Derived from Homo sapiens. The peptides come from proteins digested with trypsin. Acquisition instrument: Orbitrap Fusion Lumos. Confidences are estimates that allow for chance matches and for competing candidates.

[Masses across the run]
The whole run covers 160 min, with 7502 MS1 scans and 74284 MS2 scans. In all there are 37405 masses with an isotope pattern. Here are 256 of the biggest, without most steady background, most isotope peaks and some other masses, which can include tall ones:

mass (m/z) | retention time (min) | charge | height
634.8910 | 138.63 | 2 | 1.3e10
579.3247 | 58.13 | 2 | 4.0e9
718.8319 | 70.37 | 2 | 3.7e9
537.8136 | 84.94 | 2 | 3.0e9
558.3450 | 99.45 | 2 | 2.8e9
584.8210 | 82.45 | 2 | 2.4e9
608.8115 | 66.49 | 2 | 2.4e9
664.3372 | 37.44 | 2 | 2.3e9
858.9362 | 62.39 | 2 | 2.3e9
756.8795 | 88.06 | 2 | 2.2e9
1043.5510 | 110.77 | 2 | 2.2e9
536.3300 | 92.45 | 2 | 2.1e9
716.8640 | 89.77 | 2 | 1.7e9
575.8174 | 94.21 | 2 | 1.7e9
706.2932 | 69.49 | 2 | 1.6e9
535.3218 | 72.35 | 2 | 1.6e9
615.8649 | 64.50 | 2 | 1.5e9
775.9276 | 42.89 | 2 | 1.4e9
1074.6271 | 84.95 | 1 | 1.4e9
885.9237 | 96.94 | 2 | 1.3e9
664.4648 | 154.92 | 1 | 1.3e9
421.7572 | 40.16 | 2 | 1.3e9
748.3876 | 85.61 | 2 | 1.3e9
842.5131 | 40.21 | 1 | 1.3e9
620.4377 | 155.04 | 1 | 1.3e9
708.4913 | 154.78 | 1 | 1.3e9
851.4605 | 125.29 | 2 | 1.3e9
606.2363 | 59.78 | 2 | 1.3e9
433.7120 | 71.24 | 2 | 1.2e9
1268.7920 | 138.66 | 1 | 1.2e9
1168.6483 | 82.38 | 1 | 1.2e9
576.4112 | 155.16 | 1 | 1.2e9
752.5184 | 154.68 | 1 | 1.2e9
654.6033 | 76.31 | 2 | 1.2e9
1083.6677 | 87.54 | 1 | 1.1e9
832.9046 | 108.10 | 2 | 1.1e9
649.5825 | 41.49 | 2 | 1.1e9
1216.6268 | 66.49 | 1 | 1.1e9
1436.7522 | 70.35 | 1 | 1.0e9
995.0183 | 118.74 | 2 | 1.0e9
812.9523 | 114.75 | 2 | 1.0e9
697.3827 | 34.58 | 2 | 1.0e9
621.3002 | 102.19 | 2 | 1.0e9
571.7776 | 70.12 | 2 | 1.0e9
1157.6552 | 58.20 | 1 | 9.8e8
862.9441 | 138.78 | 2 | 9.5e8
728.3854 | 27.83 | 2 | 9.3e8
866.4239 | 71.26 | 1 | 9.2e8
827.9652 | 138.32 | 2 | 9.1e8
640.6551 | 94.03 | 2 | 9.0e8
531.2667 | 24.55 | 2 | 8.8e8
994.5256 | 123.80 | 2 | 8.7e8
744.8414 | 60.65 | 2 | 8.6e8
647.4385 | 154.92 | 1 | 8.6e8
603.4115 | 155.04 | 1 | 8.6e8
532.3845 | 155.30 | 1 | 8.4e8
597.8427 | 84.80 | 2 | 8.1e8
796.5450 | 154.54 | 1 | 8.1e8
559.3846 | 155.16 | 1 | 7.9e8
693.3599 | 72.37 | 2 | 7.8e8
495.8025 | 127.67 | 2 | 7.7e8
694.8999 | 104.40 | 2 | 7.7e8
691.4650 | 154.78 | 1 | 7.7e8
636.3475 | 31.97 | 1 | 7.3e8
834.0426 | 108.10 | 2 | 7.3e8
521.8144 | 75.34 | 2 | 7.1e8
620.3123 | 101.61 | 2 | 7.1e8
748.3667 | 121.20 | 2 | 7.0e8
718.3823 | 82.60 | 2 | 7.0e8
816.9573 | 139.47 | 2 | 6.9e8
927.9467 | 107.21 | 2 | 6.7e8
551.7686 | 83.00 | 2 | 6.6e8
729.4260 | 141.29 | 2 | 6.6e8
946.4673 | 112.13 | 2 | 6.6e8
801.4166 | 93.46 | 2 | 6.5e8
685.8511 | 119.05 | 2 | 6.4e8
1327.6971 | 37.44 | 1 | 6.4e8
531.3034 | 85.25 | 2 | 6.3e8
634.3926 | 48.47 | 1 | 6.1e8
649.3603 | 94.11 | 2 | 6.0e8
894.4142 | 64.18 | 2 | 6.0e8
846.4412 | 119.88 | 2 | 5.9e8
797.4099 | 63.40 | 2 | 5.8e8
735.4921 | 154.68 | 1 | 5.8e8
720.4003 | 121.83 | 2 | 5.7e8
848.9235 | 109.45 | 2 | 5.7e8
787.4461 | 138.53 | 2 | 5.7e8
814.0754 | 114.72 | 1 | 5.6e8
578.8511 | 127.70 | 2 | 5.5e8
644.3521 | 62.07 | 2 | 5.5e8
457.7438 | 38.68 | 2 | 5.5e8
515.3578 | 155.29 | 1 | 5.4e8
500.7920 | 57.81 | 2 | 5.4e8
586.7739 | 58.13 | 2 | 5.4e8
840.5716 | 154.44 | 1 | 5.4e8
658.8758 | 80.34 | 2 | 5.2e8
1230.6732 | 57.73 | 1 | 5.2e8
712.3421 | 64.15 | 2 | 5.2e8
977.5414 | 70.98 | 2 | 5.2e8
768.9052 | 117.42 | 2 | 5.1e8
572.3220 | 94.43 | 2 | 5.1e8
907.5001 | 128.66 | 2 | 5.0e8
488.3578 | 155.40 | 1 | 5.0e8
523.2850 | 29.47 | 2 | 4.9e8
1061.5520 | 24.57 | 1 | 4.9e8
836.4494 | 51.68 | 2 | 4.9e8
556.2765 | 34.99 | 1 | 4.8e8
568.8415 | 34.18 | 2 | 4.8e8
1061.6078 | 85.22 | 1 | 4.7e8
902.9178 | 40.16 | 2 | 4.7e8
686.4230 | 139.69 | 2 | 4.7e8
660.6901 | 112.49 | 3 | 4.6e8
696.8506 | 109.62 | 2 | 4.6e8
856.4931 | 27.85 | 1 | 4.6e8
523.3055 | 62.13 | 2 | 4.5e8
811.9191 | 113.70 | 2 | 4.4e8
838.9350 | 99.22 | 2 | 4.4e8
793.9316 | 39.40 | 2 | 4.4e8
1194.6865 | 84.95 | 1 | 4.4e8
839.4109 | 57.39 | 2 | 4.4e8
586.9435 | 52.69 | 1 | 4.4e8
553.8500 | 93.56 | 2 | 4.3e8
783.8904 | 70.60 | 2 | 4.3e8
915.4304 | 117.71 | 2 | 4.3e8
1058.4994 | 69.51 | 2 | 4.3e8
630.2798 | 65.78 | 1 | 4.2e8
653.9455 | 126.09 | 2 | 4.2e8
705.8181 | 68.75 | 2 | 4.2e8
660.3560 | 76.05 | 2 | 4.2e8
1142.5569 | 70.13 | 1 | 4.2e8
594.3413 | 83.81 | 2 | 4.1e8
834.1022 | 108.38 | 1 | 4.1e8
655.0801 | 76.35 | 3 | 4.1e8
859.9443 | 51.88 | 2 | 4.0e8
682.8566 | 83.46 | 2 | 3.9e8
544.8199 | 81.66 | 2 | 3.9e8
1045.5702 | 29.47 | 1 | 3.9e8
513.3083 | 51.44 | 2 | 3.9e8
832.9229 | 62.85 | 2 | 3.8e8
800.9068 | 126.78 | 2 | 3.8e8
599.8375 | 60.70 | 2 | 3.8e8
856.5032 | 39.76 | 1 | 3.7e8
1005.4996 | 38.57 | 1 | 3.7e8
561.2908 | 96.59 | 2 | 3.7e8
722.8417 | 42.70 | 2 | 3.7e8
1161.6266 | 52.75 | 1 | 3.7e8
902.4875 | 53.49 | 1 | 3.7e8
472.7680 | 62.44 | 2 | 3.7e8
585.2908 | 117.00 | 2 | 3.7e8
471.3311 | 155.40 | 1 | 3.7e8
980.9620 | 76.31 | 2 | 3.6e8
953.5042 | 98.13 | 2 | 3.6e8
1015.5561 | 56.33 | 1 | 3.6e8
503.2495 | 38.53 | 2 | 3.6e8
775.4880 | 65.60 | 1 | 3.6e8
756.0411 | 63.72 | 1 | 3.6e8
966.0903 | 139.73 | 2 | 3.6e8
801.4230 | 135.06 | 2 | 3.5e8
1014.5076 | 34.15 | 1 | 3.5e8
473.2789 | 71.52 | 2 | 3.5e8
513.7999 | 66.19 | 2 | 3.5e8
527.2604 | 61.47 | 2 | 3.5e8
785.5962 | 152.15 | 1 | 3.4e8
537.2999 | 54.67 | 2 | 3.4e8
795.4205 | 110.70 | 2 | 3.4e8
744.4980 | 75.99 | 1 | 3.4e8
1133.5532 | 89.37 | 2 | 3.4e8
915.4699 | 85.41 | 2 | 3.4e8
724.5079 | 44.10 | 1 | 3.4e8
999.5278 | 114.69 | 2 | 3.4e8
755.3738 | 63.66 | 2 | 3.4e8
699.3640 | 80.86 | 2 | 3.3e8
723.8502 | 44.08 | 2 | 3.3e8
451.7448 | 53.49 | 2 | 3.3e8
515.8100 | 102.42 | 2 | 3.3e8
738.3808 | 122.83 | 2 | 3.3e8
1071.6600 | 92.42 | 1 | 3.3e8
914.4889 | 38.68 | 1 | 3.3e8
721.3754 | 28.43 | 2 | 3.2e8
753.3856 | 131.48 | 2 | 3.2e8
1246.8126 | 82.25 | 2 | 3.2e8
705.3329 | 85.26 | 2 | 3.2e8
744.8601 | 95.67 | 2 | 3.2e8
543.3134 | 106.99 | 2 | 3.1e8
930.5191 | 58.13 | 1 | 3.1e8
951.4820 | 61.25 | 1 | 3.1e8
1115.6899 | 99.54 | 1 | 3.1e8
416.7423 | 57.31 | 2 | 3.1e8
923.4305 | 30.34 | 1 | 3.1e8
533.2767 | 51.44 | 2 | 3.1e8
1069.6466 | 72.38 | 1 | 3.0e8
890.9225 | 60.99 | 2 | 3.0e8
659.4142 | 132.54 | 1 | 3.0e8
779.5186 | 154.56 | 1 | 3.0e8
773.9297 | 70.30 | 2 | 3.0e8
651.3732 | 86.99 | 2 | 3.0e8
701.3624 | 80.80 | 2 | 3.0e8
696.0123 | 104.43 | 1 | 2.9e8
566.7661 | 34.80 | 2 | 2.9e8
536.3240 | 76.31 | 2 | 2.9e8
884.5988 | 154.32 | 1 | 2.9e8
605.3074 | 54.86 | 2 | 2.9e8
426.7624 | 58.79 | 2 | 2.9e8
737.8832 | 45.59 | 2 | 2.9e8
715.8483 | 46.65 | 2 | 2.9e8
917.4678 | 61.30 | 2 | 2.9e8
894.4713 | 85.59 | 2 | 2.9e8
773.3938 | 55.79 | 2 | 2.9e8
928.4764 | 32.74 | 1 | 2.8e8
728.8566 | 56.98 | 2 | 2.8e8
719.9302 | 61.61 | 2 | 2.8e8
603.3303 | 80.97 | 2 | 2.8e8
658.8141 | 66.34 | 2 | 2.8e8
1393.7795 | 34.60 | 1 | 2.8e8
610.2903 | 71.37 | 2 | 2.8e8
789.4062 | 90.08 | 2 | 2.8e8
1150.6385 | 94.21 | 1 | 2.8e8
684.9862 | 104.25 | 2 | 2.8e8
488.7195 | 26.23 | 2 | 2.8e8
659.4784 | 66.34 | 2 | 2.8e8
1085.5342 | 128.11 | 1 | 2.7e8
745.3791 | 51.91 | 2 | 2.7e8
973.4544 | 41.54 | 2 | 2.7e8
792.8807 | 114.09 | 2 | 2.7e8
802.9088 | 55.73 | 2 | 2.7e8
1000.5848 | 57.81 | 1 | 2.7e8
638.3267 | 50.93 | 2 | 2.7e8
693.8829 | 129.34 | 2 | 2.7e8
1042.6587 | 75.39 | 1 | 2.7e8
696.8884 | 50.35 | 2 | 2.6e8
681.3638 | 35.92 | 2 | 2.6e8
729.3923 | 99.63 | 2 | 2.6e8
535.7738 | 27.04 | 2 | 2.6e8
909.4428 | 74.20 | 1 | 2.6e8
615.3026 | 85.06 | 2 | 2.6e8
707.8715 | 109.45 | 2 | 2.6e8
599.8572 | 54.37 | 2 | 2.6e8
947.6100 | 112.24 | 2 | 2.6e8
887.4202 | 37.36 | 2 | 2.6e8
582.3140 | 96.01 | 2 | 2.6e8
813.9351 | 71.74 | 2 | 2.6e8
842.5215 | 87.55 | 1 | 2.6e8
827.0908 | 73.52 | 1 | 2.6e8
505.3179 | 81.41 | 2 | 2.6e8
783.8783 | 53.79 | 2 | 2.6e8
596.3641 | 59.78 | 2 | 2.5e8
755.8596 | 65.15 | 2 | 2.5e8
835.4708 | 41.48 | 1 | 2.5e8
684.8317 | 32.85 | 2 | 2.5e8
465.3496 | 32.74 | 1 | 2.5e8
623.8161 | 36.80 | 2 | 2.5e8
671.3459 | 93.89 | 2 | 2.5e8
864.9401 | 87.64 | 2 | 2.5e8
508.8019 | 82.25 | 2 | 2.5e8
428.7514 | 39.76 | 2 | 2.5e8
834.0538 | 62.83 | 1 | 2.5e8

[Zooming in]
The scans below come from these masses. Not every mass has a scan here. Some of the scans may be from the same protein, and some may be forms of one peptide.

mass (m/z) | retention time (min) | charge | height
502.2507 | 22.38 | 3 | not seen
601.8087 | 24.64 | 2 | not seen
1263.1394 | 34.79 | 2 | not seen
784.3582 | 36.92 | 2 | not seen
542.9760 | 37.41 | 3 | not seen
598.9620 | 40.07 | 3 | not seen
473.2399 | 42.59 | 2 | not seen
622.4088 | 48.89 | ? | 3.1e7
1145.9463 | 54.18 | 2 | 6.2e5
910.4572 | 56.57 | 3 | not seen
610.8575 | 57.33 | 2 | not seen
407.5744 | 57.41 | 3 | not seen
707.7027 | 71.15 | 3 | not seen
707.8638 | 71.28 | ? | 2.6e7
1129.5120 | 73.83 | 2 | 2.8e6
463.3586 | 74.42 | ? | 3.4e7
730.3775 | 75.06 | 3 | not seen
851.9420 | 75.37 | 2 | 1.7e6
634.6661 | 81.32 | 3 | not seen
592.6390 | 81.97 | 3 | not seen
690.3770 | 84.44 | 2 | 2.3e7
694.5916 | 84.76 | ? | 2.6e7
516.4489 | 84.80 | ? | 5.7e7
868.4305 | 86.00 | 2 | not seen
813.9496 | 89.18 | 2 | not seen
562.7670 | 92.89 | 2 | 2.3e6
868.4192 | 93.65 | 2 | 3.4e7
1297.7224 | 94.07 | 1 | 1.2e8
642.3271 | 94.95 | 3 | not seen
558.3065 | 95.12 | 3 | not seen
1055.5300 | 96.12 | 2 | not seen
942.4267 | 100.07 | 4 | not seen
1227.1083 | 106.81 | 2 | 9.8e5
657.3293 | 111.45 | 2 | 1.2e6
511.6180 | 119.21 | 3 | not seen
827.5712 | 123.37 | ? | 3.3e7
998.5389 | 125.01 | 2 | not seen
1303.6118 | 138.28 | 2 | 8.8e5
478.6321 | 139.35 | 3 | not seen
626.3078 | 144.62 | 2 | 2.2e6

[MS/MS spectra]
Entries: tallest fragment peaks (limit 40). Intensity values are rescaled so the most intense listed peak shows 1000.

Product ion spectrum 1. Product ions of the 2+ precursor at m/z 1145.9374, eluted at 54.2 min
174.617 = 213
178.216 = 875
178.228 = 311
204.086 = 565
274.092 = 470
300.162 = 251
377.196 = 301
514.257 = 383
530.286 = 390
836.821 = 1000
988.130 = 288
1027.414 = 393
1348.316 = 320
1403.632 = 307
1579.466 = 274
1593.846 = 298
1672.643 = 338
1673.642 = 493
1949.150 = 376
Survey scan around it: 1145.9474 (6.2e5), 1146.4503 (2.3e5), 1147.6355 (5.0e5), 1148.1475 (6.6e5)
Marked peaks: y3 377.20, y4 514.26, y8 1027.41, y13 1672.64, y13(2+) 836.82, y13 13C 1673.64
First choice: [+42.0106]-AEGGFDPC[+57.0215]EC[+57.0215]VC[+57.0215]SHEHAMR, toss-up, 60%; something unlisted, toss-up, 40%
Protein: Small integral membrane protein 14 (SMIM14, Q96QK8), if the peptide is right

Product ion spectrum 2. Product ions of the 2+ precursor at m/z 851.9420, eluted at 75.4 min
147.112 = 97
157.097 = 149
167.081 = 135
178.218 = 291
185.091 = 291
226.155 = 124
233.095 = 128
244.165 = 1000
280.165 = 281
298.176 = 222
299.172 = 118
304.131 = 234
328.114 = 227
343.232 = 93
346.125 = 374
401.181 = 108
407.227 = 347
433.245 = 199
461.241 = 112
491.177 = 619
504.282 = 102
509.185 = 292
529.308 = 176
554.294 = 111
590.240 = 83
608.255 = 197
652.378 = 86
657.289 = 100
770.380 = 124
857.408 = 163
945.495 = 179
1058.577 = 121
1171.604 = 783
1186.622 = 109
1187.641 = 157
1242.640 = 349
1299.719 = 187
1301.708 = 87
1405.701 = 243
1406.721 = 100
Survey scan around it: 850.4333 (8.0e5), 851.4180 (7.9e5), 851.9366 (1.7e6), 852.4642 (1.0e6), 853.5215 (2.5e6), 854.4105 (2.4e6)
Marked peaks: y1 147.11, y6 652.38, y11 1171.60, y12 1242.64, y13 1405.70, b2 185.09, b3 298.18, b4 461.24, b2-H2O 167.08, b3-H2O 280.17, a2 157.10, a4 433.25
First choice: PSIYAPSTYAHLSPAK, likely, 80%; PSIYAPSTYAHLSAPK, long shot, 10%
Protein: Lipolysis-stimulated lipoprotein receptor (LSR, Q86X29), if the peptide is right

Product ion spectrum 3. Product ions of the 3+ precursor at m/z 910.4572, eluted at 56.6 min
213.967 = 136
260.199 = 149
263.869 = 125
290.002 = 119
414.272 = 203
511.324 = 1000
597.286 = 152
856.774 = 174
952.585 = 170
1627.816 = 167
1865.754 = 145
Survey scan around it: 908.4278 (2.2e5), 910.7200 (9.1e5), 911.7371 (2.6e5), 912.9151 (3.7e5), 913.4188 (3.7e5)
Marked peaks: y2 260.20, y4 414.27, y5 511.32, y9 952.59
First choice: YPTDKEQNSNEEDKVQLTVPPGIK, toss-up, 60%; something unlisted, toss-up, 40%
Protein: Transport and Golgi organization protein 1 homolog (MIA3, Q5JRA6), if the peptide is right

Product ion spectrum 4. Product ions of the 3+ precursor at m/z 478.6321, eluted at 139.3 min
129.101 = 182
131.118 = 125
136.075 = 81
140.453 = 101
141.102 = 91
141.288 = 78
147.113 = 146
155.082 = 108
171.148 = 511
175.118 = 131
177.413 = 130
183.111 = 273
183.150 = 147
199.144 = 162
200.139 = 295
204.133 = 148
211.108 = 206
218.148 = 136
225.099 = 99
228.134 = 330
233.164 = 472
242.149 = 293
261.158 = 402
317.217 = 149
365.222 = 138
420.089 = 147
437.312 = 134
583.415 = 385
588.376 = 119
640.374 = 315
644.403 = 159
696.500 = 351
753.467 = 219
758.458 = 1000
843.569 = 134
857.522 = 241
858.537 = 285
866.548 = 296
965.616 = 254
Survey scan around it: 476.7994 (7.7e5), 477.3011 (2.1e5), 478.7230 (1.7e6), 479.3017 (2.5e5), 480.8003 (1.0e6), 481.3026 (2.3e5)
Marked peaks: y1 147.11, y2 204.13, y3 317.22, y6 640.37, y7 753.47, y8 866.55, y9 965.62, b2 228.13, b12(2+) 644.40, y1-H2O 129.10, b2-NH3 211.11, a2 200.14
First choice: LNLQVLLSHVLGK, near certain, 99%
Protein: Isoform 2 of Myomegalin (PDE4DIP, Q5VU43-2) (or a close relative)

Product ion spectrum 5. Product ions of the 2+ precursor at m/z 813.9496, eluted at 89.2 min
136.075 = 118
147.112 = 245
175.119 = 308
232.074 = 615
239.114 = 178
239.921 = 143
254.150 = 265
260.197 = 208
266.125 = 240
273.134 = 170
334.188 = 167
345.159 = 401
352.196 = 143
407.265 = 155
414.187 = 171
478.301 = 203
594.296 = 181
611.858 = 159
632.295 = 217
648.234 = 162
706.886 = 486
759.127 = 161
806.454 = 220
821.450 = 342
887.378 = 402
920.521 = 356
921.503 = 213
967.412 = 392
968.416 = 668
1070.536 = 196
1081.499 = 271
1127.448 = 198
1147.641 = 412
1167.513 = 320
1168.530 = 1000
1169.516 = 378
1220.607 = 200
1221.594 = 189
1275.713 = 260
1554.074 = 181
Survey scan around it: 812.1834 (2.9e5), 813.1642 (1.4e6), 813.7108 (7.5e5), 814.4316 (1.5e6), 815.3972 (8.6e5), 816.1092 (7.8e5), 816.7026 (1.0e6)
Marked peaks: no ion series assigned
First choice: no confident match

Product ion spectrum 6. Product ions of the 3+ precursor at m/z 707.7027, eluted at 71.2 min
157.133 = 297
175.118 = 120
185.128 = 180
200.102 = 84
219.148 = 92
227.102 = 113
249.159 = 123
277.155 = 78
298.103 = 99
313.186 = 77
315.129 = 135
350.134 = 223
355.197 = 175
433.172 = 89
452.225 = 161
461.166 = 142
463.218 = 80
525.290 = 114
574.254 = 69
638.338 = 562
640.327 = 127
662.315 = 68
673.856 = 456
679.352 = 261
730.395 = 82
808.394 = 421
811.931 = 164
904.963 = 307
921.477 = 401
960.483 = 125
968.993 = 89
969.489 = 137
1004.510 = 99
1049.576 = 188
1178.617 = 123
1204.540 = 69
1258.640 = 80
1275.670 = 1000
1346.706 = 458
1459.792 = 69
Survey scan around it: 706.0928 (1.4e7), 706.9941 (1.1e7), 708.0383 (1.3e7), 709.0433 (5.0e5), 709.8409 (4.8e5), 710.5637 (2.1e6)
Marked peaks: y1 175.12, y3 452.23, y5 679.35, y6 808.39, y7 921.48, y8 1049.58, y8(2+) 525.29, y9 1178.62, y10 1275.67, y10(2+) 638.34, y11 1346.71, y11(2+) 673.86, y12 1459.79, y12(2+) 730.40, y13(2+) 811.93, y15(2+) 904.96, y16(2+) 968.99, y17(2+) 1004.51, b2 185.13, b3 313.19, b6 662.32, y10-NH3 1258.64, y16-NH3(2+) 960.48, a2 157.13, internal-AQ 200.10, internal-PE 227.10, internal-YI-CO 249.16, internal-YI 277.16, internal-QGE 315.13, internal-GEY 350.13, internal-PEK 355.20, internal-GEYI 463.22, y16(2+) 13C 969.49
First choice: LAQGEYIAPEKIENIYNR, near certain, 99%
Protein: Long-chain-fatty-acid--CoA ligase 5 (ACSL5, Q9ULC5)

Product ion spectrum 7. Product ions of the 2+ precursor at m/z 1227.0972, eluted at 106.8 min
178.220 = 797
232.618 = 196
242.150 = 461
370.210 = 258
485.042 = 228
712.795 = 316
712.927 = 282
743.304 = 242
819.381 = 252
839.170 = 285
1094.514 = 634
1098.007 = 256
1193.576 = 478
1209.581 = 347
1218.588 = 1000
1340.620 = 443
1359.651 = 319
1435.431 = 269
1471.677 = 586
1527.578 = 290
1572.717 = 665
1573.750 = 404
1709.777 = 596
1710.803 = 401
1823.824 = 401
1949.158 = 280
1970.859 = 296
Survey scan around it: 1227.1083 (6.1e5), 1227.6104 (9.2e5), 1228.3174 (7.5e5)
Marked peaks: y8 1094.51, y9 1193.58, y10 1340.62, y11 1471.68, y12 1572.72, y13 1709.78, y14 1823.82, y15 1970.86, b2 242.15, b3 370.21, y17-NH3(2+) 1098.01, prec-NH3(2+) 1218.59
First choice: LQQLFNHTMFVLEQEEYQR, very likely, 90%
Protein: Myosin-14 (MYH14, Q7Z406)

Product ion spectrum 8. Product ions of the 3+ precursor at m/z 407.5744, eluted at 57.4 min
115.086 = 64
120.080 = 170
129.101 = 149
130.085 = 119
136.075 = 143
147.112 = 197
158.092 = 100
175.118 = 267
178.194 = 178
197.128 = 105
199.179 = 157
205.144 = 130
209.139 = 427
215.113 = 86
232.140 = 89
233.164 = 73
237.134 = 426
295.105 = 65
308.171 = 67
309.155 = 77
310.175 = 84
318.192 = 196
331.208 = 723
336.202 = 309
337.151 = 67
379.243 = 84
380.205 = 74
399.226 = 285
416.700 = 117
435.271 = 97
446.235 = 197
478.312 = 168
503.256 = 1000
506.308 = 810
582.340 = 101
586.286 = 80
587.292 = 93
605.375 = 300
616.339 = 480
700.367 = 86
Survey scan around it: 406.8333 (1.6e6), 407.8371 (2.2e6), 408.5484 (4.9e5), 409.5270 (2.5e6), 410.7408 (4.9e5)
Marked peaks: y1 175.12, y2 232.14, y3 331.21, y4 446.24, y5 503.26, y6 616.34, b2 237.13, b3 336.20, b5 506.31, b6 605.38, y1-NH3 158.09, y2-NH3 215.11, y8-NH3(2+) 399.23, b3-H2O 318.19, b8-H2O(2+) 379.24, a2 209.14, a5 478.31
First choice: HVVAVVLGDVGR, near certain, 98%
Protein: Chitobiosyldiphosphodolichol beta-mannosyltransferase (ALG1, Q9BT22)

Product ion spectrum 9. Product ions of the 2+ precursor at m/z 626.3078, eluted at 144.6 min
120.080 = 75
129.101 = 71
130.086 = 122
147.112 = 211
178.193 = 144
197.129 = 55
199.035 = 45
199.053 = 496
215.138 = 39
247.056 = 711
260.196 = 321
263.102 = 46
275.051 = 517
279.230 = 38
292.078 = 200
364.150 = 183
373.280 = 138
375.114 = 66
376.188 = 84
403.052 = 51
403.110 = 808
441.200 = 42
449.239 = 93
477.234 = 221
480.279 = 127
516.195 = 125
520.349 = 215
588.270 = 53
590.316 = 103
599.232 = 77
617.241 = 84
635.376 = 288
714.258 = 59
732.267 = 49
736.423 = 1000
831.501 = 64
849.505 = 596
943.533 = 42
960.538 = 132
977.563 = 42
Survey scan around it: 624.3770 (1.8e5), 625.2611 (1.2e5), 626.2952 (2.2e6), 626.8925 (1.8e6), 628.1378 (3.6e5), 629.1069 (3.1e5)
Marked peaks: no ion series assigned
First choice: not identified

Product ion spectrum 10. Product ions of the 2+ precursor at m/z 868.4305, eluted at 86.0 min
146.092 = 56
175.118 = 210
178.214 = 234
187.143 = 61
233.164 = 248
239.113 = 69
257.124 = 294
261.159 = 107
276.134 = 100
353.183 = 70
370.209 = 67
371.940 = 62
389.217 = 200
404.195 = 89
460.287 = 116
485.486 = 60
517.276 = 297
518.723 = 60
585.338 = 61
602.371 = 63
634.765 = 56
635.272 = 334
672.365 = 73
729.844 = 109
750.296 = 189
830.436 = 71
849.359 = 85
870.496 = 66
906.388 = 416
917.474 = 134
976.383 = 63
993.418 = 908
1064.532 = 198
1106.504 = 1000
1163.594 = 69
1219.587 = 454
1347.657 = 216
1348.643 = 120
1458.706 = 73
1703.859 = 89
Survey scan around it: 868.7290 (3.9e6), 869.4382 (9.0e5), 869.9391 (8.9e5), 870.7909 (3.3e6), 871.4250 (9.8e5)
Marked peaks: y1 175.12, y4 635.27, y5 750.30, y6 849.36, y7 906.39, y8 993.42, y9 1106.50, y10 1219.59, y11 1347.66, b2 261.16, b3 389.22, b4 517.28, y12-NH3(2+) 729.84, a2 233.16, internal-QQ 257.12, internal-FQ 276.13, internal-QQI 370.21, internal-FQQ 404.20
First choice: LFQQILSGVDYC[+57.0215]HR, near certain, 99%
Protein: 5'-AMP-activated protein kinase catalytic subunit alpha-1 (PRKAA1, Q13131)
Likely also present: KVTSVVFHPSQDLVFSASPDATIR, 3+, precursor 867.79. Ions: y4 460.29, y6 672.37, y8 830.44, y10 1064.53, y16 1703.86

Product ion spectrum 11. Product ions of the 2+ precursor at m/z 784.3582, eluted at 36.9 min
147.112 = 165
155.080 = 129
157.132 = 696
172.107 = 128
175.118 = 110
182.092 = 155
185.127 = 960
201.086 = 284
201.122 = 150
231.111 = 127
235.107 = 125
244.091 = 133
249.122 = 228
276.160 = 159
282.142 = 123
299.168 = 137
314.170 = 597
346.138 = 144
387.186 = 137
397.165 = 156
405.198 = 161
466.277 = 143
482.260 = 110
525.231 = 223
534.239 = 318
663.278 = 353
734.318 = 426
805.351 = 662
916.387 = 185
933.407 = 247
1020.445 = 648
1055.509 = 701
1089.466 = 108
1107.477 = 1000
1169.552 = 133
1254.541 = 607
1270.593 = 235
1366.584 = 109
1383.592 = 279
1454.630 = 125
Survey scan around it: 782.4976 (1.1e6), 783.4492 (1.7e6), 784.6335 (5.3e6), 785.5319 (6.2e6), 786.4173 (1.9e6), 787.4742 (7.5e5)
Marked peaks: y1 147.11, y2 276.16, y3 405.20, y4 534.24, y5 663.28, y6 734.32, y7 805.35, y8 933.41, y9 1020.45, y10 1107.48, y11 1254.54, y12 1383.59, y13 1454.63, b2 185.13, b3 314.17, y3-H2O 387.19, y8-NH3 916.39, y10-H2O 1089.47, a2 157.13, internal-AE 201.09, internal-FS 235.11
First choice: LAEFSSQAAEEEEK, near certain, 99%
Protein: Myosin-14 (MYH14, Q7Z406)

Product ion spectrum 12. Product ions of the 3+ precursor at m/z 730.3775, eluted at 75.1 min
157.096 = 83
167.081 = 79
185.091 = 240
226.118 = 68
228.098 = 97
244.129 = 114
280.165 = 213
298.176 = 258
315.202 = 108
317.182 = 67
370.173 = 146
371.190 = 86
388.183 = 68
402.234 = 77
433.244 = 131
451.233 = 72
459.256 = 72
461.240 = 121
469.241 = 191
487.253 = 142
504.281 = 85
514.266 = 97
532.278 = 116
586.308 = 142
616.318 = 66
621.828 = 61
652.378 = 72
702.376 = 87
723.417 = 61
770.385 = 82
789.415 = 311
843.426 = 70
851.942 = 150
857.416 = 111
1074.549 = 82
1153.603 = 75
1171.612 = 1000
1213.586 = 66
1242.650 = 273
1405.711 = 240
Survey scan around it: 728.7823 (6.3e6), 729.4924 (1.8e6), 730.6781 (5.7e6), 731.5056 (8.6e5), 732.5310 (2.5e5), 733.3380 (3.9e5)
Marked peaks: y3 315.20, y4 402.23, y6 652.38, y7 723.42, y10 1074.55, y11 1171.61, y11(2+) 586.31, y12 1242.65, y12(2+) 621.83, y13 1405.71, y16(2+) 851.94, b3 244.13, b5 388.18, b6 487.25, y3-NH3 298.18, y11-H2O 1153.60, y16-NH3(2+) 843.43, b3-H2O 226.12, b5-H2O 370.17, b6-H2O 469.24, a6 459.26, internal-GV 157.10, internal-PS-H2O 167.08, internal-PS 185.09, internal-PSIY 461.24, internal-PSIYA 532.28
First choice: AATSGVPSIYAPSTYAHLSPAK, near certain, 99%
Protein: Lipolysis-stimulated lipoprotein receptor (LSR, Q86X29)

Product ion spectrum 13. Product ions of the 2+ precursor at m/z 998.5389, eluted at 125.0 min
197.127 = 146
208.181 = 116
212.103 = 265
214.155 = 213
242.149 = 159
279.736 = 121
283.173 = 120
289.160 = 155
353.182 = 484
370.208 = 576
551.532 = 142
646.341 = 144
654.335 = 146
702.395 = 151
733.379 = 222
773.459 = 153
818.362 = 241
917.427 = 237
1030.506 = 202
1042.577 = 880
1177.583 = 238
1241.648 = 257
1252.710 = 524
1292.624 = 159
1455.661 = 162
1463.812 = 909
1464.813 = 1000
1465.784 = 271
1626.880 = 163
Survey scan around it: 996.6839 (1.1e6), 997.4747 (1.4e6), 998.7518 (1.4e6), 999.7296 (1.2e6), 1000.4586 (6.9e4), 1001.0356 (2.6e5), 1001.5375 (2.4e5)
Marked peaks: y6 646.34, y7 733.38, y10 1042.58, y12 1252.71, y14 1463.81, y15 1626.88, b2 242.15, b3 370.21, b3-NH3 353.18, a2 214.16, internal-PV 197.13, internal-PN 212.10, y14 13C 1464.81
First choice: QLQYPNPLPVLSGAELEK, very likely, 90%
Protein: Vam6/Vps39-like protein (VPS39, Q96JC1)

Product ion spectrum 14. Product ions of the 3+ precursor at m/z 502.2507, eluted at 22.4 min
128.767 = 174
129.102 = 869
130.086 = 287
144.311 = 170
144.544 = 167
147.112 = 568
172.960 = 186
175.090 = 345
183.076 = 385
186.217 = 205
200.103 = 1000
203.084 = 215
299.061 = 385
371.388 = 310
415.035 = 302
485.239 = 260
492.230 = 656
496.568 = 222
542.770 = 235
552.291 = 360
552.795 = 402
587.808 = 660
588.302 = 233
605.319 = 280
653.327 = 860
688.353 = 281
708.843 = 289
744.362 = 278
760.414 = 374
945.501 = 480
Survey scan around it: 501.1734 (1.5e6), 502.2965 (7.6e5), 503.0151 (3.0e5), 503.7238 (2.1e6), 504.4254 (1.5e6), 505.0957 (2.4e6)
Marked peaks: y1 147.11, y7 760.41, y9 945.50, y11(2+) 552.29, y12(2+) 587.81, y13(2+) 653.33, b2 200.10, y1-H2O 129.10, y1-NH3 130.09, y14-NH3(2+) 708.84, b2-NH3 183.08, internal-MA-CO 175.09, internal-MA 203.08, y11(2+) 13C 552.80
First choice: AQMASAGQGKEEAVK, very likely, 90%
Protein: Myosin-14 (MYH14, Q7Z406)

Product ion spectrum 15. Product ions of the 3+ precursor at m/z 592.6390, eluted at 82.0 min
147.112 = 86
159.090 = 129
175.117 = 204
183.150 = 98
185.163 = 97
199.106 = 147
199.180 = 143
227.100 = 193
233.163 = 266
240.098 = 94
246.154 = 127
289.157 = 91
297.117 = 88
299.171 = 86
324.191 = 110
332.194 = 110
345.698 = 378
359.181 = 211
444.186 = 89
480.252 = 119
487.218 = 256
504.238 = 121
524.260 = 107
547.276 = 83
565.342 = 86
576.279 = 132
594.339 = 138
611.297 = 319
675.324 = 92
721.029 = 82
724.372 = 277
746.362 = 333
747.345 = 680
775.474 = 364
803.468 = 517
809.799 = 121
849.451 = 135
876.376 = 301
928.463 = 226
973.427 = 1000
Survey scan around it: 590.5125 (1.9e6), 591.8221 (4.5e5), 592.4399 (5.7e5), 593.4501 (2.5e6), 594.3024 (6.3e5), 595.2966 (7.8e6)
Marked peaks: y1 175.12, y2 246.15, y4 504.24, y7 876.38, y8 973.43, y8(2+) 487.22, b4 480.25, b6(2+) 345.70, b7 803.47, a7 775.47, internal-PE-CO 199.11, internal-PE 227.10, immonium W 159.09
First choice: PRPELPLPEGWEEAR, near certain, 99%
Protein: Protein KIBRA (WWC1, Q8IX03)

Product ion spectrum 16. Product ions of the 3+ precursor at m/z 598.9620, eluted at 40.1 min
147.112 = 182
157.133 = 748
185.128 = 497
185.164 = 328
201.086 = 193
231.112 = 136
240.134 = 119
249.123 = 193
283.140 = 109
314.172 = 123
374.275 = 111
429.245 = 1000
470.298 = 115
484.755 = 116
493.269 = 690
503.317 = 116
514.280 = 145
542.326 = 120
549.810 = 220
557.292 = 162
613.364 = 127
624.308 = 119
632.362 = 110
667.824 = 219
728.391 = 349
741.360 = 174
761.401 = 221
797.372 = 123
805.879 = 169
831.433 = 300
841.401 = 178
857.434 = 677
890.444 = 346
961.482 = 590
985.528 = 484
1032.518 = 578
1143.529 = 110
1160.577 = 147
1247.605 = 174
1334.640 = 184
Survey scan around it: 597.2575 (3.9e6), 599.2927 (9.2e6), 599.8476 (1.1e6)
Relative to scan 11, the neutral mass is about 227.16 Da heavier. Shared peaks include scan 11's b2, b3 and y1. Moved by the same mass: scan 11's y2 to 503.32 (y4 here), y3 to 632.36 (y5 here), y4 to 761.40 (y6 here), y5 to 890.44 (y7 here), y6 to 961.48 (y8 here).
Marked peaks: y1 147.11, y3 374.28, y4 503.32, y5 632.36, y6 761.40, y7 890.44, y8 961.48, y9 1032.52, y10 1160.58, y11 1247.61, y11(2+) 624.31, y12 1334.64, y12(2+) 667.82, y13(2+) 741.36, y14(2+) 805.88, y15(2+) 841.40, b2 185.13, b3 314.17, y14-NH3(2+) 797.37, a2 157.13, internal-AE 201.09
First choice: LAEFSSQAAEEEEKVK, near certain, 99%
Protein: Myosin-14 (MYH14, Q7Z406)

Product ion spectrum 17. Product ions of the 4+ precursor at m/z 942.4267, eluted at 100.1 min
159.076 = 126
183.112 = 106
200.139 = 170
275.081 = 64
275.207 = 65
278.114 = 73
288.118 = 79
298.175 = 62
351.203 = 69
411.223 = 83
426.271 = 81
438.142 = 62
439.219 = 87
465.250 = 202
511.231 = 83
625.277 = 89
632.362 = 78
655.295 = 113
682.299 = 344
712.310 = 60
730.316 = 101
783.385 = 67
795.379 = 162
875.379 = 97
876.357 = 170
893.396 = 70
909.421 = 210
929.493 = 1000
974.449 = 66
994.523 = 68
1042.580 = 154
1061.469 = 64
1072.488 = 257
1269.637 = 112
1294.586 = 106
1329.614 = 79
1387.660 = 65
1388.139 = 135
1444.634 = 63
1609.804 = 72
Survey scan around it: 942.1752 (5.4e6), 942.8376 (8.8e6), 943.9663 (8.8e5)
Marked peaks: no ion series assigned
First choice: no reliable match

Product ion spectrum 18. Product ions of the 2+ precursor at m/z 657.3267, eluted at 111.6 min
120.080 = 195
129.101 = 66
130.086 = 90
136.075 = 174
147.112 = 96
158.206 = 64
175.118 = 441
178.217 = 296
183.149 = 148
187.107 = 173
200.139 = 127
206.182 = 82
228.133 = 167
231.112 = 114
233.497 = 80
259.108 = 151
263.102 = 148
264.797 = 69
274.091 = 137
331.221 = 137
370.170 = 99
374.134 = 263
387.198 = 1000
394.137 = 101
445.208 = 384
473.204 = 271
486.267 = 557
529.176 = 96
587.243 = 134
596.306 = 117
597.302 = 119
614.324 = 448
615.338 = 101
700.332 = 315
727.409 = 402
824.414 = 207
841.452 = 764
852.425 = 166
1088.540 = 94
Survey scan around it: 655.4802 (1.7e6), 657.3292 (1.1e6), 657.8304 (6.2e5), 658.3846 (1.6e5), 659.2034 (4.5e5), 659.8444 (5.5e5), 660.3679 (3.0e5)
Marked peaks: y1 175.12, y3 387.20, y4 486.27, y5 614.32, y6 727.41, y7 841.45, b2 259.11, b3 374.13, b4 473.20, b5 587.24, b6 700.33, y3-NH3 370.17, y5-NH3 597.30, a2 231.11, a4 445.21, internal-NL-CO 200.14, internal-NL 228.13, internal-FD 263.10, immonium F 120.08
First choice: [-17.0265]-QFDVNLQVPDR, near certain, 99%
Protein: Transport and Golgi organization protein 1 homolog (MIA3, Q5JRA6)

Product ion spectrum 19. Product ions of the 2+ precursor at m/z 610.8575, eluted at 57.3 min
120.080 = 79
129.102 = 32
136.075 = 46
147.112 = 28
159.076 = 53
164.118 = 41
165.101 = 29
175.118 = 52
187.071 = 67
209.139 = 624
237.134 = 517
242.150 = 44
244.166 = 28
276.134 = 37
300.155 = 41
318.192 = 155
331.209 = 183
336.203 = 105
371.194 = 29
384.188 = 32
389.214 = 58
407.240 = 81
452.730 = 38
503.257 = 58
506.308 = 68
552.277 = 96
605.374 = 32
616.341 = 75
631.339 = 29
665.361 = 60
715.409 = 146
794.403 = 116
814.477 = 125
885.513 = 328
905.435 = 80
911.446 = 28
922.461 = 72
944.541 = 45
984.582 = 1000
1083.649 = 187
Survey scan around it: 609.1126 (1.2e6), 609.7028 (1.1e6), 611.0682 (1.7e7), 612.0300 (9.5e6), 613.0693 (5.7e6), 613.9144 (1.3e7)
The same neutral mass as scan 8, in a different charge state and at about the same time. Shared peaks include scan 8's b2, b3, b5, b6, y1, y3, y5 and y6.
Marked peaks: y1 175.12, y3 331.21, y5 503.26, y6 616.34, y7 715.41, y8 814.48, y9 885.51, y10 984.58, y11 1083.65, b2 237.13, b3 336.20, b4 407.24, b5 506.31, b6 605.37, b3-H2O 318.19, a2 209.14
First choice: HVVAVVLGDVGR, near certain, 99%
Protein: Chitobiosyldiphosphodolichol beta-mannosyltransferase (ALG1, Q9BT22)
Likely also present: DALQEIYNQK, 2+, precursor 611.31. Ions: y1 147.11, b2 187.07, b3 300.16, y3 389.21, y4 552.28, y5 665.36, y6 794.40, y7 922.46

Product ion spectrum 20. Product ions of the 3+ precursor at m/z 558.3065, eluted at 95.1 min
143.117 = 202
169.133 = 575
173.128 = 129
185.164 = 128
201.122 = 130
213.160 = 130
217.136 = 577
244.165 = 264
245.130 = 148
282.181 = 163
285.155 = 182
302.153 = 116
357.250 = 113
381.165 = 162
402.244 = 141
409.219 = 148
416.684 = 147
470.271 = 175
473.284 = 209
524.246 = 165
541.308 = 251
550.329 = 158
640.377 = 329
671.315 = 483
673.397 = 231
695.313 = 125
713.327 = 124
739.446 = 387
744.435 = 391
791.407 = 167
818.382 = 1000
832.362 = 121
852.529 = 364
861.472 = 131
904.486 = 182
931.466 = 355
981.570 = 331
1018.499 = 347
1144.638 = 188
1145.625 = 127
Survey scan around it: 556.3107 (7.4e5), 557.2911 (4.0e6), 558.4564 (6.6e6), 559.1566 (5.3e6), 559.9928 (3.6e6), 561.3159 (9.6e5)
Marked peaks: y4 470.27, y5 541.31, y6 640.38, y7 739.45, y8 852.53, y9 981.57, y10 1144.64, b2 245.13, b3 302.15, a2 217.14, internal-GIN 285.16
First choice: IMGINYEIVVAHVSK, near certain, 99%
Protein: Multiple PDZ domain protein (MPDZ, O75970)
Likely also present: VSIFFDYAR, 2+, precursor 559.29. Ions: y3 409.22, y4 524.25, y5 671.32, y6 818.38, y7 931.47, y8 1018.50

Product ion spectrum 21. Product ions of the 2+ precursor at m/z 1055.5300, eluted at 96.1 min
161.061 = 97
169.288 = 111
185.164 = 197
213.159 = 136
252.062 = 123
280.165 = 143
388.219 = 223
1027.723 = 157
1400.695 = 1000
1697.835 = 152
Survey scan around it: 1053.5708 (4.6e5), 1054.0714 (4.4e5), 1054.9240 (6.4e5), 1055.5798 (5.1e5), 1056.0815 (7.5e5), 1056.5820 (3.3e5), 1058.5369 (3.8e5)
Marked peaks: b2 213.16, b12 1400.70, a2 185.16
First choice: LVHFMQVAKMQSDREYK, toss-up, 60%; something unlisted, toss-up, 40%
Protein: Nebulin (NEB, P20929), if the peptide is right

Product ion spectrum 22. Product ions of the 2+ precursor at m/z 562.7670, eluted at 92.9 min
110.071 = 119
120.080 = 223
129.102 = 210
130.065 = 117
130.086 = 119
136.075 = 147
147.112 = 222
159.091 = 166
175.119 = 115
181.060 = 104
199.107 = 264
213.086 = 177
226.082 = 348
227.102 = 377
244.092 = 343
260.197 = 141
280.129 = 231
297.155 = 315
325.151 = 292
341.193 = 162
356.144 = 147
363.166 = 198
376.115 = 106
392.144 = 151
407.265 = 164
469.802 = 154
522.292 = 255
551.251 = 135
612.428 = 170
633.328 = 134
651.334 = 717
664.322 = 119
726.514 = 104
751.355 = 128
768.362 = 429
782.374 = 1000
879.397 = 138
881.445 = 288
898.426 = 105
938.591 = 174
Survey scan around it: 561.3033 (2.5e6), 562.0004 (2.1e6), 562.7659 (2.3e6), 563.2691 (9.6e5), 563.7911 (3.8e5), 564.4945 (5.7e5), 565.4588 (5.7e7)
Marked peaks: y1 147.11, y2 260.20, y3 407.27, y4 522.29, y5 651.33, y6 782.37, y7 881.45, b2 244.09, y1-H2O 129.10, y1-NH3 130.09, y5-H2O 633.33, b2-H2O 226.08, b3-H2O 325.15, internal-MED 376.12, internal-EDF 392.14, immonium F 120.08
First choice: ENVMEDFLK, near certain, 99%
Protein: 6-phosphofructo-2-kinase/fructose-2,6-bisphosphatase 2 (PFKFB2, O60825)

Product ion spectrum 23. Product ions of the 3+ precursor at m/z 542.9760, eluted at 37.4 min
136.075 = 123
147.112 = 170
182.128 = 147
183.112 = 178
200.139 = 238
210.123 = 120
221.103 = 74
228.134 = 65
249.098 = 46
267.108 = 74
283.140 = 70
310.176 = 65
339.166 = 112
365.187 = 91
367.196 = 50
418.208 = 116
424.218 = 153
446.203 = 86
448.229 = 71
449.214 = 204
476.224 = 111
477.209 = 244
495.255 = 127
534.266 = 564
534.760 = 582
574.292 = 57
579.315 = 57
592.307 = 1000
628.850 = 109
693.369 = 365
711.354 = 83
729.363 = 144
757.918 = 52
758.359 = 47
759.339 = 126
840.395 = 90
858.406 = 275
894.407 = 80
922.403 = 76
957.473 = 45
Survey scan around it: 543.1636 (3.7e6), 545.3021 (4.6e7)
Marked peaks: y9(2+) 579.32, y10(2+) 628.85, y11(2+) 693.37
First choice: LKEVVLQVEEERR, very likely, 90%
Protein: Myosin-14 (MYH14, Q7Z406)

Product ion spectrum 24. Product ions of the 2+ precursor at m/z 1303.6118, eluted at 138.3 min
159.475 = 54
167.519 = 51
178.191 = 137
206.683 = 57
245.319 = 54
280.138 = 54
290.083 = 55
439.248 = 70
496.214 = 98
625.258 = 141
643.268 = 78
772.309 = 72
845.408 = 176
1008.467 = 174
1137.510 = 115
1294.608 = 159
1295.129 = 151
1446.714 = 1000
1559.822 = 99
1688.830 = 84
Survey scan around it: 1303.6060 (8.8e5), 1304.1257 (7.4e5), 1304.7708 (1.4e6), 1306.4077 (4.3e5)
Marked peaks: y6 845.41, y7 1008.47, y8 1137.51, y11 1446.71, y13 1688.83, b6-NH3 643.27, b7-NH3 772.31, prec-H2O(2+) 1294.61
First choice: QFGPTEEEEIPVLEYPMQQWR, very likely, 90%
Protein: Peroxisomal acyl-coenzyme A oxidase 3 (ACOX3, O15254)

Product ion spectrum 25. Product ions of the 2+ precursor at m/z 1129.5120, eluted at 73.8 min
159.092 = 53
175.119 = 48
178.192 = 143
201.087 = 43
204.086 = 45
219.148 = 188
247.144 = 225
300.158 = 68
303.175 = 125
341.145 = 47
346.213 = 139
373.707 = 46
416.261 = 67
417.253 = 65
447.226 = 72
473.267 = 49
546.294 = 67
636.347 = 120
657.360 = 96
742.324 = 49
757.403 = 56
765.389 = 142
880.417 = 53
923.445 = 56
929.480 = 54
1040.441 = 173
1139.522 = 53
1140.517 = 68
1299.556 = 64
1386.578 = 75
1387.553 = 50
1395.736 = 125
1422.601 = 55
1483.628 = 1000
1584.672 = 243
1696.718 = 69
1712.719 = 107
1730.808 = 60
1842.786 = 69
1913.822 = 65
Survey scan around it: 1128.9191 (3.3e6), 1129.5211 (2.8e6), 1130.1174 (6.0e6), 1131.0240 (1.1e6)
Marked peaks: y1 175.12, y3 303.18, y4 416.26, y6 636.35, y7 765.39, y8 880.42, y9 1040.44, y10 1139.52, y11 1299.56, y12 1386.58, y13 1483.63, y13(2+) 742.32, y14 1584.67, y15 1712.72, b2 247.14, b3 346.21, b4 417.25, b5 546.29, b16 1842.79, a2 219.15, internal-AE 201.09, internal-VAE 300.16, y10 13C 1140.52
First choice: FVVAEQTPSC[+57.0215]VC[+57.0215]DEGYIGAR, near certain, 99%
Protein: Probetacellulin (BTC, P35070)

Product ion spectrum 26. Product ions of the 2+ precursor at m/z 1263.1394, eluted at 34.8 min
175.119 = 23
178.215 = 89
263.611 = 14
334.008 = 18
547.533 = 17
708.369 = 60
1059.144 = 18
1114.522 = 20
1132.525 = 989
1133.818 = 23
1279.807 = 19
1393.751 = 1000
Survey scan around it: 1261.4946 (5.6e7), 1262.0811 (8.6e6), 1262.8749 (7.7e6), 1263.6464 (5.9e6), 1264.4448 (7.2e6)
Marked peaks: no ion series assigned
First choice: none found

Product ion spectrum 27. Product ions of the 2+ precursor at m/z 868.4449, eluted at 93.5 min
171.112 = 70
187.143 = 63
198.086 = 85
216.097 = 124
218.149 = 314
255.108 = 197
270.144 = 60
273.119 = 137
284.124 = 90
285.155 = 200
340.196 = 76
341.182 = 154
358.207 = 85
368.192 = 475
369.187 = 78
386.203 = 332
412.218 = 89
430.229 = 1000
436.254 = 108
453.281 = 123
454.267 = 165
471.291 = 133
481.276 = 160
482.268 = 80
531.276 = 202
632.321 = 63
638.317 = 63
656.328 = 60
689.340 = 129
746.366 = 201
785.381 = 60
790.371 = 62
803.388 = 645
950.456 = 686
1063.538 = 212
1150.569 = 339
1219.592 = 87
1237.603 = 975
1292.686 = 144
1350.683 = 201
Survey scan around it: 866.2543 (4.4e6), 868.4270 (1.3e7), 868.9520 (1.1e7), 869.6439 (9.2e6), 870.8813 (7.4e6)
Marked peaks: y2 218.15, y4 430.23, y5 531.28, y6 632.32, y7 689.34, y8 746.37, y9 803.39, y10 950.46, y11 1063.54, y12 1150.57, y13 1237.60, y14 1350.68, b2 171.11, b3 285.16, b4 386.20, y4-H2O 412.22, y9-H2O 785.38, y13-H2O 1219.59, b4-H2O 368.19, b5-H2O 481.28, b7-NH3 656.33, a4 358.21, internal-NT-H2O 198.09, internal-NT 216.10, internal-GNT-H2O 255.11, internal-GNT 273.12, internal-PDA 284.12
First choice: LGNTISSLFGGGTTPDAK, near certain, 99%
Protein: Hypoxia up-regulated protein 1 (HYOU1, Q9Y4L1)

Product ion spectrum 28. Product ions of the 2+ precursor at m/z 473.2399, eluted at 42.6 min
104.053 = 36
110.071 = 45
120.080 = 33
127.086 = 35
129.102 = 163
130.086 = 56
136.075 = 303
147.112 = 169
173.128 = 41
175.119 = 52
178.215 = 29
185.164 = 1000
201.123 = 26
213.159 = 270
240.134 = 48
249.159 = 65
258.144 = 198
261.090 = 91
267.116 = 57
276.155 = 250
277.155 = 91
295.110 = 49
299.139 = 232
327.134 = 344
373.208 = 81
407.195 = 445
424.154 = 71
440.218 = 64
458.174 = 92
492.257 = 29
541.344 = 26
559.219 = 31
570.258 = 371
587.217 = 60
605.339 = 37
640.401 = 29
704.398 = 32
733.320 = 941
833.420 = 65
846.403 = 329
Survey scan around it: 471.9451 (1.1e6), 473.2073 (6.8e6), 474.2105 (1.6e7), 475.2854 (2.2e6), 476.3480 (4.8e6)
Marked peaks: y1 147.11, y2 276.16, y3 407.20, y4 570.26, y5 733.32, y6 846.40, b2 213.16, y1-H2O 129.10, y1-NH3 130.09, y2-H2O 258.14, a2 185.16, internal-LY-CO 249.16, internal-ME 261.09, internal-YM-CO 267.12, internal-LY 277.16, internal-YM 295.11, internal-YY-CO 299.14, internal-YY 327.13, internal-YME 424.15, internal-LYY 440.22, internal-YYM 458.17, internal-YYME 587.22, immonium M 104.05, immonium Y 136.08
First choice: VLYYMEK, near certain, 99%
Protein: Lipolysis-stimulated lipoprotein receptor (LSR, Q86X29)

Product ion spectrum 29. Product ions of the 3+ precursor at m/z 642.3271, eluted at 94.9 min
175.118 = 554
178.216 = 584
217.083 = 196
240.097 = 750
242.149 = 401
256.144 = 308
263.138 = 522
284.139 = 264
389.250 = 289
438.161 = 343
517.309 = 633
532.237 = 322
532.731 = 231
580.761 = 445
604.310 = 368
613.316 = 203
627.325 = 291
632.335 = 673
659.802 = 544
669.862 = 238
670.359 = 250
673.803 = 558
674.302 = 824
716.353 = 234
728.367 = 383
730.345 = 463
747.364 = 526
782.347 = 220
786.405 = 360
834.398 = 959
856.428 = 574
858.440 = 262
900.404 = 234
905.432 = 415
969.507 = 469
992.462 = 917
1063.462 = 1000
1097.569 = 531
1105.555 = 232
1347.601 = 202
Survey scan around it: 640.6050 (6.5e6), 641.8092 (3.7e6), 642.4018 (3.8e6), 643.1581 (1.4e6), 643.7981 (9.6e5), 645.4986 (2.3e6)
Marked peaks: y1 175.12, y5 627.33, y6 728.37, y7 856.43, y8 969.51, y9 1097.57, y10(2+) 613.32, y11(2+) 669.86, y10-H2O(2+) 604.31, b2-H2O 240.10, y11(2+) 13C 670.36
First choice: EQESIIQQLQTSLHDR, near certain, 99%
Protein: Isoform 2 of Myomegalin (PDE4DIP, Q5VU43-2) (or a close relative)
Likely also present: TTFFHHEYPWILSASDDQTIR, 4+, precursor 641.81. Ions: y3 389.25, y4 517.31, y5 632.34, y6 747.36, y7 834.40, b7 900.40, y8 905.43, y9 992.46, b8 1063.46

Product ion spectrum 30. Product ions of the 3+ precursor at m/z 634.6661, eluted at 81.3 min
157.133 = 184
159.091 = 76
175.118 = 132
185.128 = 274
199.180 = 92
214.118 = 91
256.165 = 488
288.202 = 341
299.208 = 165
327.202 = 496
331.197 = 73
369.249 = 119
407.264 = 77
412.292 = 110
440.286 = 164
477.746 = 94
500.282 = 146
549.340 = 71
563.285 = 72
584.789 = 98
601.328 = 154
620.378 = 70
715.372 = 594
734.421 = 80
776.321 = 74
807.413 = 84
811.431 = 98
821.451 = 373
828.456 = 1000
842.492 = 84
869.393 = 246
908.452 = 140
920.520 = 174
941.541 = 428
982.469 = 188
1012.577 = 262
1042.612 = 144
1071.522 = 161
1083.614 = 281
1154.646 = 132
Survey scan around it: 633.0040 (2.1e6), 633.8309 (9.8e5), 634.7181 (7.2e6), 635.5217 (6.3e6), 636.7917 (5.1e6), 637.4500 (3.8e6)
Marked peaks: y3 407.26, y5 549.34, y6 620.38, y7 734.42, y8 821.45, y9 920.52, b8 869.39, b9 982.47, b11(2+) 584.79
First choice: GAM[+15.9949]ITHQNIVSNAAAFLK, very likely, 90%
Protein: Long-chain-fatty-acid--CoA ligase 5 (ACSL5, Q9ULC5)
Likely also present: IAAAILNTPDLR, 2+, precursor 634.37. Ions: y1 175.12, b2 185.13, b3 256.17, y2 288.20, b4 327.20, b5 440.29, y4 500.28, y5 601.33, y6 715.37, y7 828.46, y8 941.54, y9 1012.58, y10 1083.61, y11 1154.65

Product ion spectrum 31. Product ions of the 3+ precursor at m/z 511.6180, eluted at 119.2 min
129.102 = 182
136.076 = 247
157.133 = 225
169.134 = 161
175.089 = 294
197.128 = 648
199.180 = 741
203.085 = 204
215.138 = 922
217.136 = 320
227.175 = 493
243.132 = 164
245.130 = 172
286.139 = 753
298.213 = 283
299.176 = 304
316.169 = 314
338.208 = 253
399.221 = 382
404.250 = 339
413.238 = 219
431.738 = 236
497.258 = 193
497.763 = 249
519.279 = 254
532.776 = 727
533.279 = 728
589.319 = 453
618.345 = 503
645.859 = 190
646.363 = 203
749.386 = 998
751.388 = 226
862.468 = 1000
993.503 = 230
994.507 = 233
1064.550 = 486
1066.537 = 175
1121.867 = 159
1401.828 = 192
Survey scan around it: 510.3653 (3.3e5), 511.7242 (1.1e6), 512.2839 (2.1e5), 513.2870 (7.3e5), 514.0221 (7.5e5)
Marked peaks: y3 404.25, y4 519.28, y5 618.35, y6 749.39, y7 862.47, y7(2+) 431.74, y8 993.50, y8(2+) 497.26, y9 1064.55, y9(2+) 532.78, y10(2+) 589.32, y11(2+) 645.86, b2 243.13, y1-H2O 129.10, b3-H2O 338.21, a2 215.14, internal-AM-CO 175.09, internal-IL-CO 199.18, internal-AM 203.09, internal-ML-CO 217.14, internal-IL 227.18, internal-ML 245.13, internal-LLA 298.21, internal-LAM 316.17, y9(2+) 13C 533.28, y11(2+) 13C 646.36, y8 13C 994.51
First choice: EILLAMLMVDKEK, near certain, 99%
Protein: Calmodulin-like protein 4 (CALML4, Q96GE6)

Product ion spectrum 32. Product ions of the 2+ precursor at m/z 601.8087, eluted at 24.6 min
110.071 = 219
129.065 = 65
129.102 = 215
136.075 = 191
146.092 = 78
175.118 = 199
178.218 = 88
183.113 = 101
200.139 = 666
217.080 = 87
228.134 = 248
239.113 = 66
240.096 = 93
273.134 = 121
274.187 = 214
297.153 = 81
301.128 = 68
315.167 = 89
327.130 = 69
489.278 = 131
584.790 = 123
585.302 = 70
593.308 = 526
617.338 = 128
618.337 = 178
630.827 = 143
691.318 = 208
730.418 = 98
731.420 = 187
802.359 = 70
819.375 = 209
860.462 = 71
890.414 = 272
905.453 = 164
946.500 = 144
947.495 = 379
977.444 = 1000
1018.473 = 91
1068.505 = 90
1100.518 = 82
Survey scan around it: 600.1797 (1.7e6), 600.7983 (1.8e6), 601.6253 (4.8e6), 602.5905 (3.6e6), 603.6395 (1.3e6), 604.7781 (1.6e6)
Marked peaks: y1 175.12, y2 274.19, y4 489.28, y5 617.34, y6 730.42, y8 946.50, b2-H2O 239.11, b2-NH3 240.10, b3-NH3 327.13, internal-SQV-H2O 297.15, internal-SQV 315.17
First choice: QQSELQSQVR, near certain, 99%
Protein: LIM and SH3 domain protein 1 (LASP1, Q14847)

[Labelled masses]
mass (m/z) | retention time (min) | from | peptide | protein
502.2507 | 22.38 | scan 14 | AQMASAGQGKEEAVK | MYH14
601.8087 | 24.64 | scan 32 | QQSELQSQVR | LASP1
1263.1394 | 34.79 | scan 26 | no label | -
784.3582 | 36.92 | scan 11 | LAEFSSQAAEEEEK | MYH14
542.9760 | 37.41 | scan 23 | LKEVVLQVEEERR | MYH14
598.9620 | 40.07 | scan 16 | LAEFSSQAAEEEEKVK | MYH14
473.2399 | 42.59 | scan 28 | VLYYMEK | LSR
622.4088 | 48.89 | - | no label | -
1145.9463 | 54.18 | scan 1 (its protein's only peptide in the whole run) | [+42.0106]-AEGGFDPC[+57.0215]EC[+57.0215]VC[+57.0215]SHEHAMR (uncertain) | SMIM14, if the peptide is right (rests on one peptide)
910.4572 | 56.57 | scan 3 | YPTDKEQNSNEEDKVQLTVPPGIK (uncertain) | MIA3, if the peptide is right
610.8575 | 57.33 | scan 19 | HVVAVVLGDVGR | ALG1
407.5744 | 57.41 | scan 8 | HVVAVVLGDVGR | ALG1
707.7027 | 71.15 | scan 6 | LAQGEYIAPEKIENIYNR | ACSL5
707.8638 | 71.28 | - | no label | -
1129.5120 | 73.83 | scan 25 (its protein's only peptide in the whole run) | FVVAEQTPSC[+57.0215]VC[+57.0215]DEGYIGAR | BTC (rests on one peptide)
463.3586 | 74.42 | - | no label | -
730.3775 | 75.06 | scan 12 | AATSGVPSIYAPSTYAHLSPAK | LSR
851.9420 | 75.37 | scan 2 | PSIYAPSTYAHLSPAK (uncertain) | LSR, if the peptide is right
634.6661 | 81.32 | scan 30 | GAM[+15.9949]ITHQNIVSNAAAFLK | ACSL5
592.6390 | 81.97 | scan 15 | PRPELPLPEGWEEAR | WWC1
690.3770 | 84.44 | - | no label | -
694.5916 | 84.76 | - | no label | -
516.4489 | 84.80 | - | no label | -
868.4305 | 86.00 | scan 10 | LFQQILSGVDYC[+57.0215]HR | PRKAA1
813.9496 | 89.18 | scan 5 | no label | -
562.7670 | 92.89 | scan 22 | ENVMEDFLK | PFKFB2
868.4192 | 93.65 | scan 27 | LGNTISSLFGGGTTPDAK | HYOU1
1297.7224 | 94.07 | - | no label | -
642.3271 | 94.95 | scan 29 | EQESIIQQLQTSLHDR | PDE4DIP (or a close relative)
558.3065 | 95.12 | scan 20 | IMGINYEIVVAHVSK | MPDZ
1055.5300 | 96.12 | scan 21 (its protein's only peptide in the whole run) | LVHFMQVAKMQSDREYK (uncertain) | NEB, if the peptide is right (rests on one peptide)
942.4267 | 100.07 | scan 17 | no label | -
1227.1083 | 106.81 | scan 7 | LQQLFNHTMFVLEQEEYQR | MYH14
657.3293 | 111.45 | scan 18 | [-17.0265]-QFDVNLQVPDR | MIA3
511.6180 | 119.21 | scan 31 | EILLAMLMVDKEK | CALML4
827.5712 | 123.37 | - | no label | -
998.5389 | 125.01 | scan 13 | QLQYPNPLPVLSGAELEK | VPS39
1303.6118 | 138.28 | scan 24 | QFGPTEEEEIPVLEYPMQQWR | ACOX3
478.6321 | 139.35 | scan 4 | LNLQVLLSHVLGK | PDE4DIP (or a close relative)
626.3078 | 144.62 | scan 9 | no label | -

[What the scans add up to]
- Scans 4 and 29: 2 peptides of Isoform 2 of Myomegalin (PDE4DIP, Q5VU43-2). These scans cover residues 27-39 and 738-753 of its 1132 residues. Each could also come from a close relative.
- Scans 6 and 30: 2 peptides of Long-chain-fatty-acid--CoA ligase 5 (ACSL5, Q9ULC5). These scans cover residues 270-287 and 547-564 of its 683 residues.
- Scans 7, 11, 14, 16 and 23: 5 peptides of Myosin-14 (MYH14, Q7Z406). These scans cover residues 502-520, 1025-1040, 1648-1662 and 1868-1880 of its 1995 residues.
- Scans 12 and 28: 2 peptides of Lipolysis-stimulated lipoprotein receptor (LSR, Q86X29). These scans cover residues 314-335 and 404-410 of its 649 residues. Scan 2 may belong here too.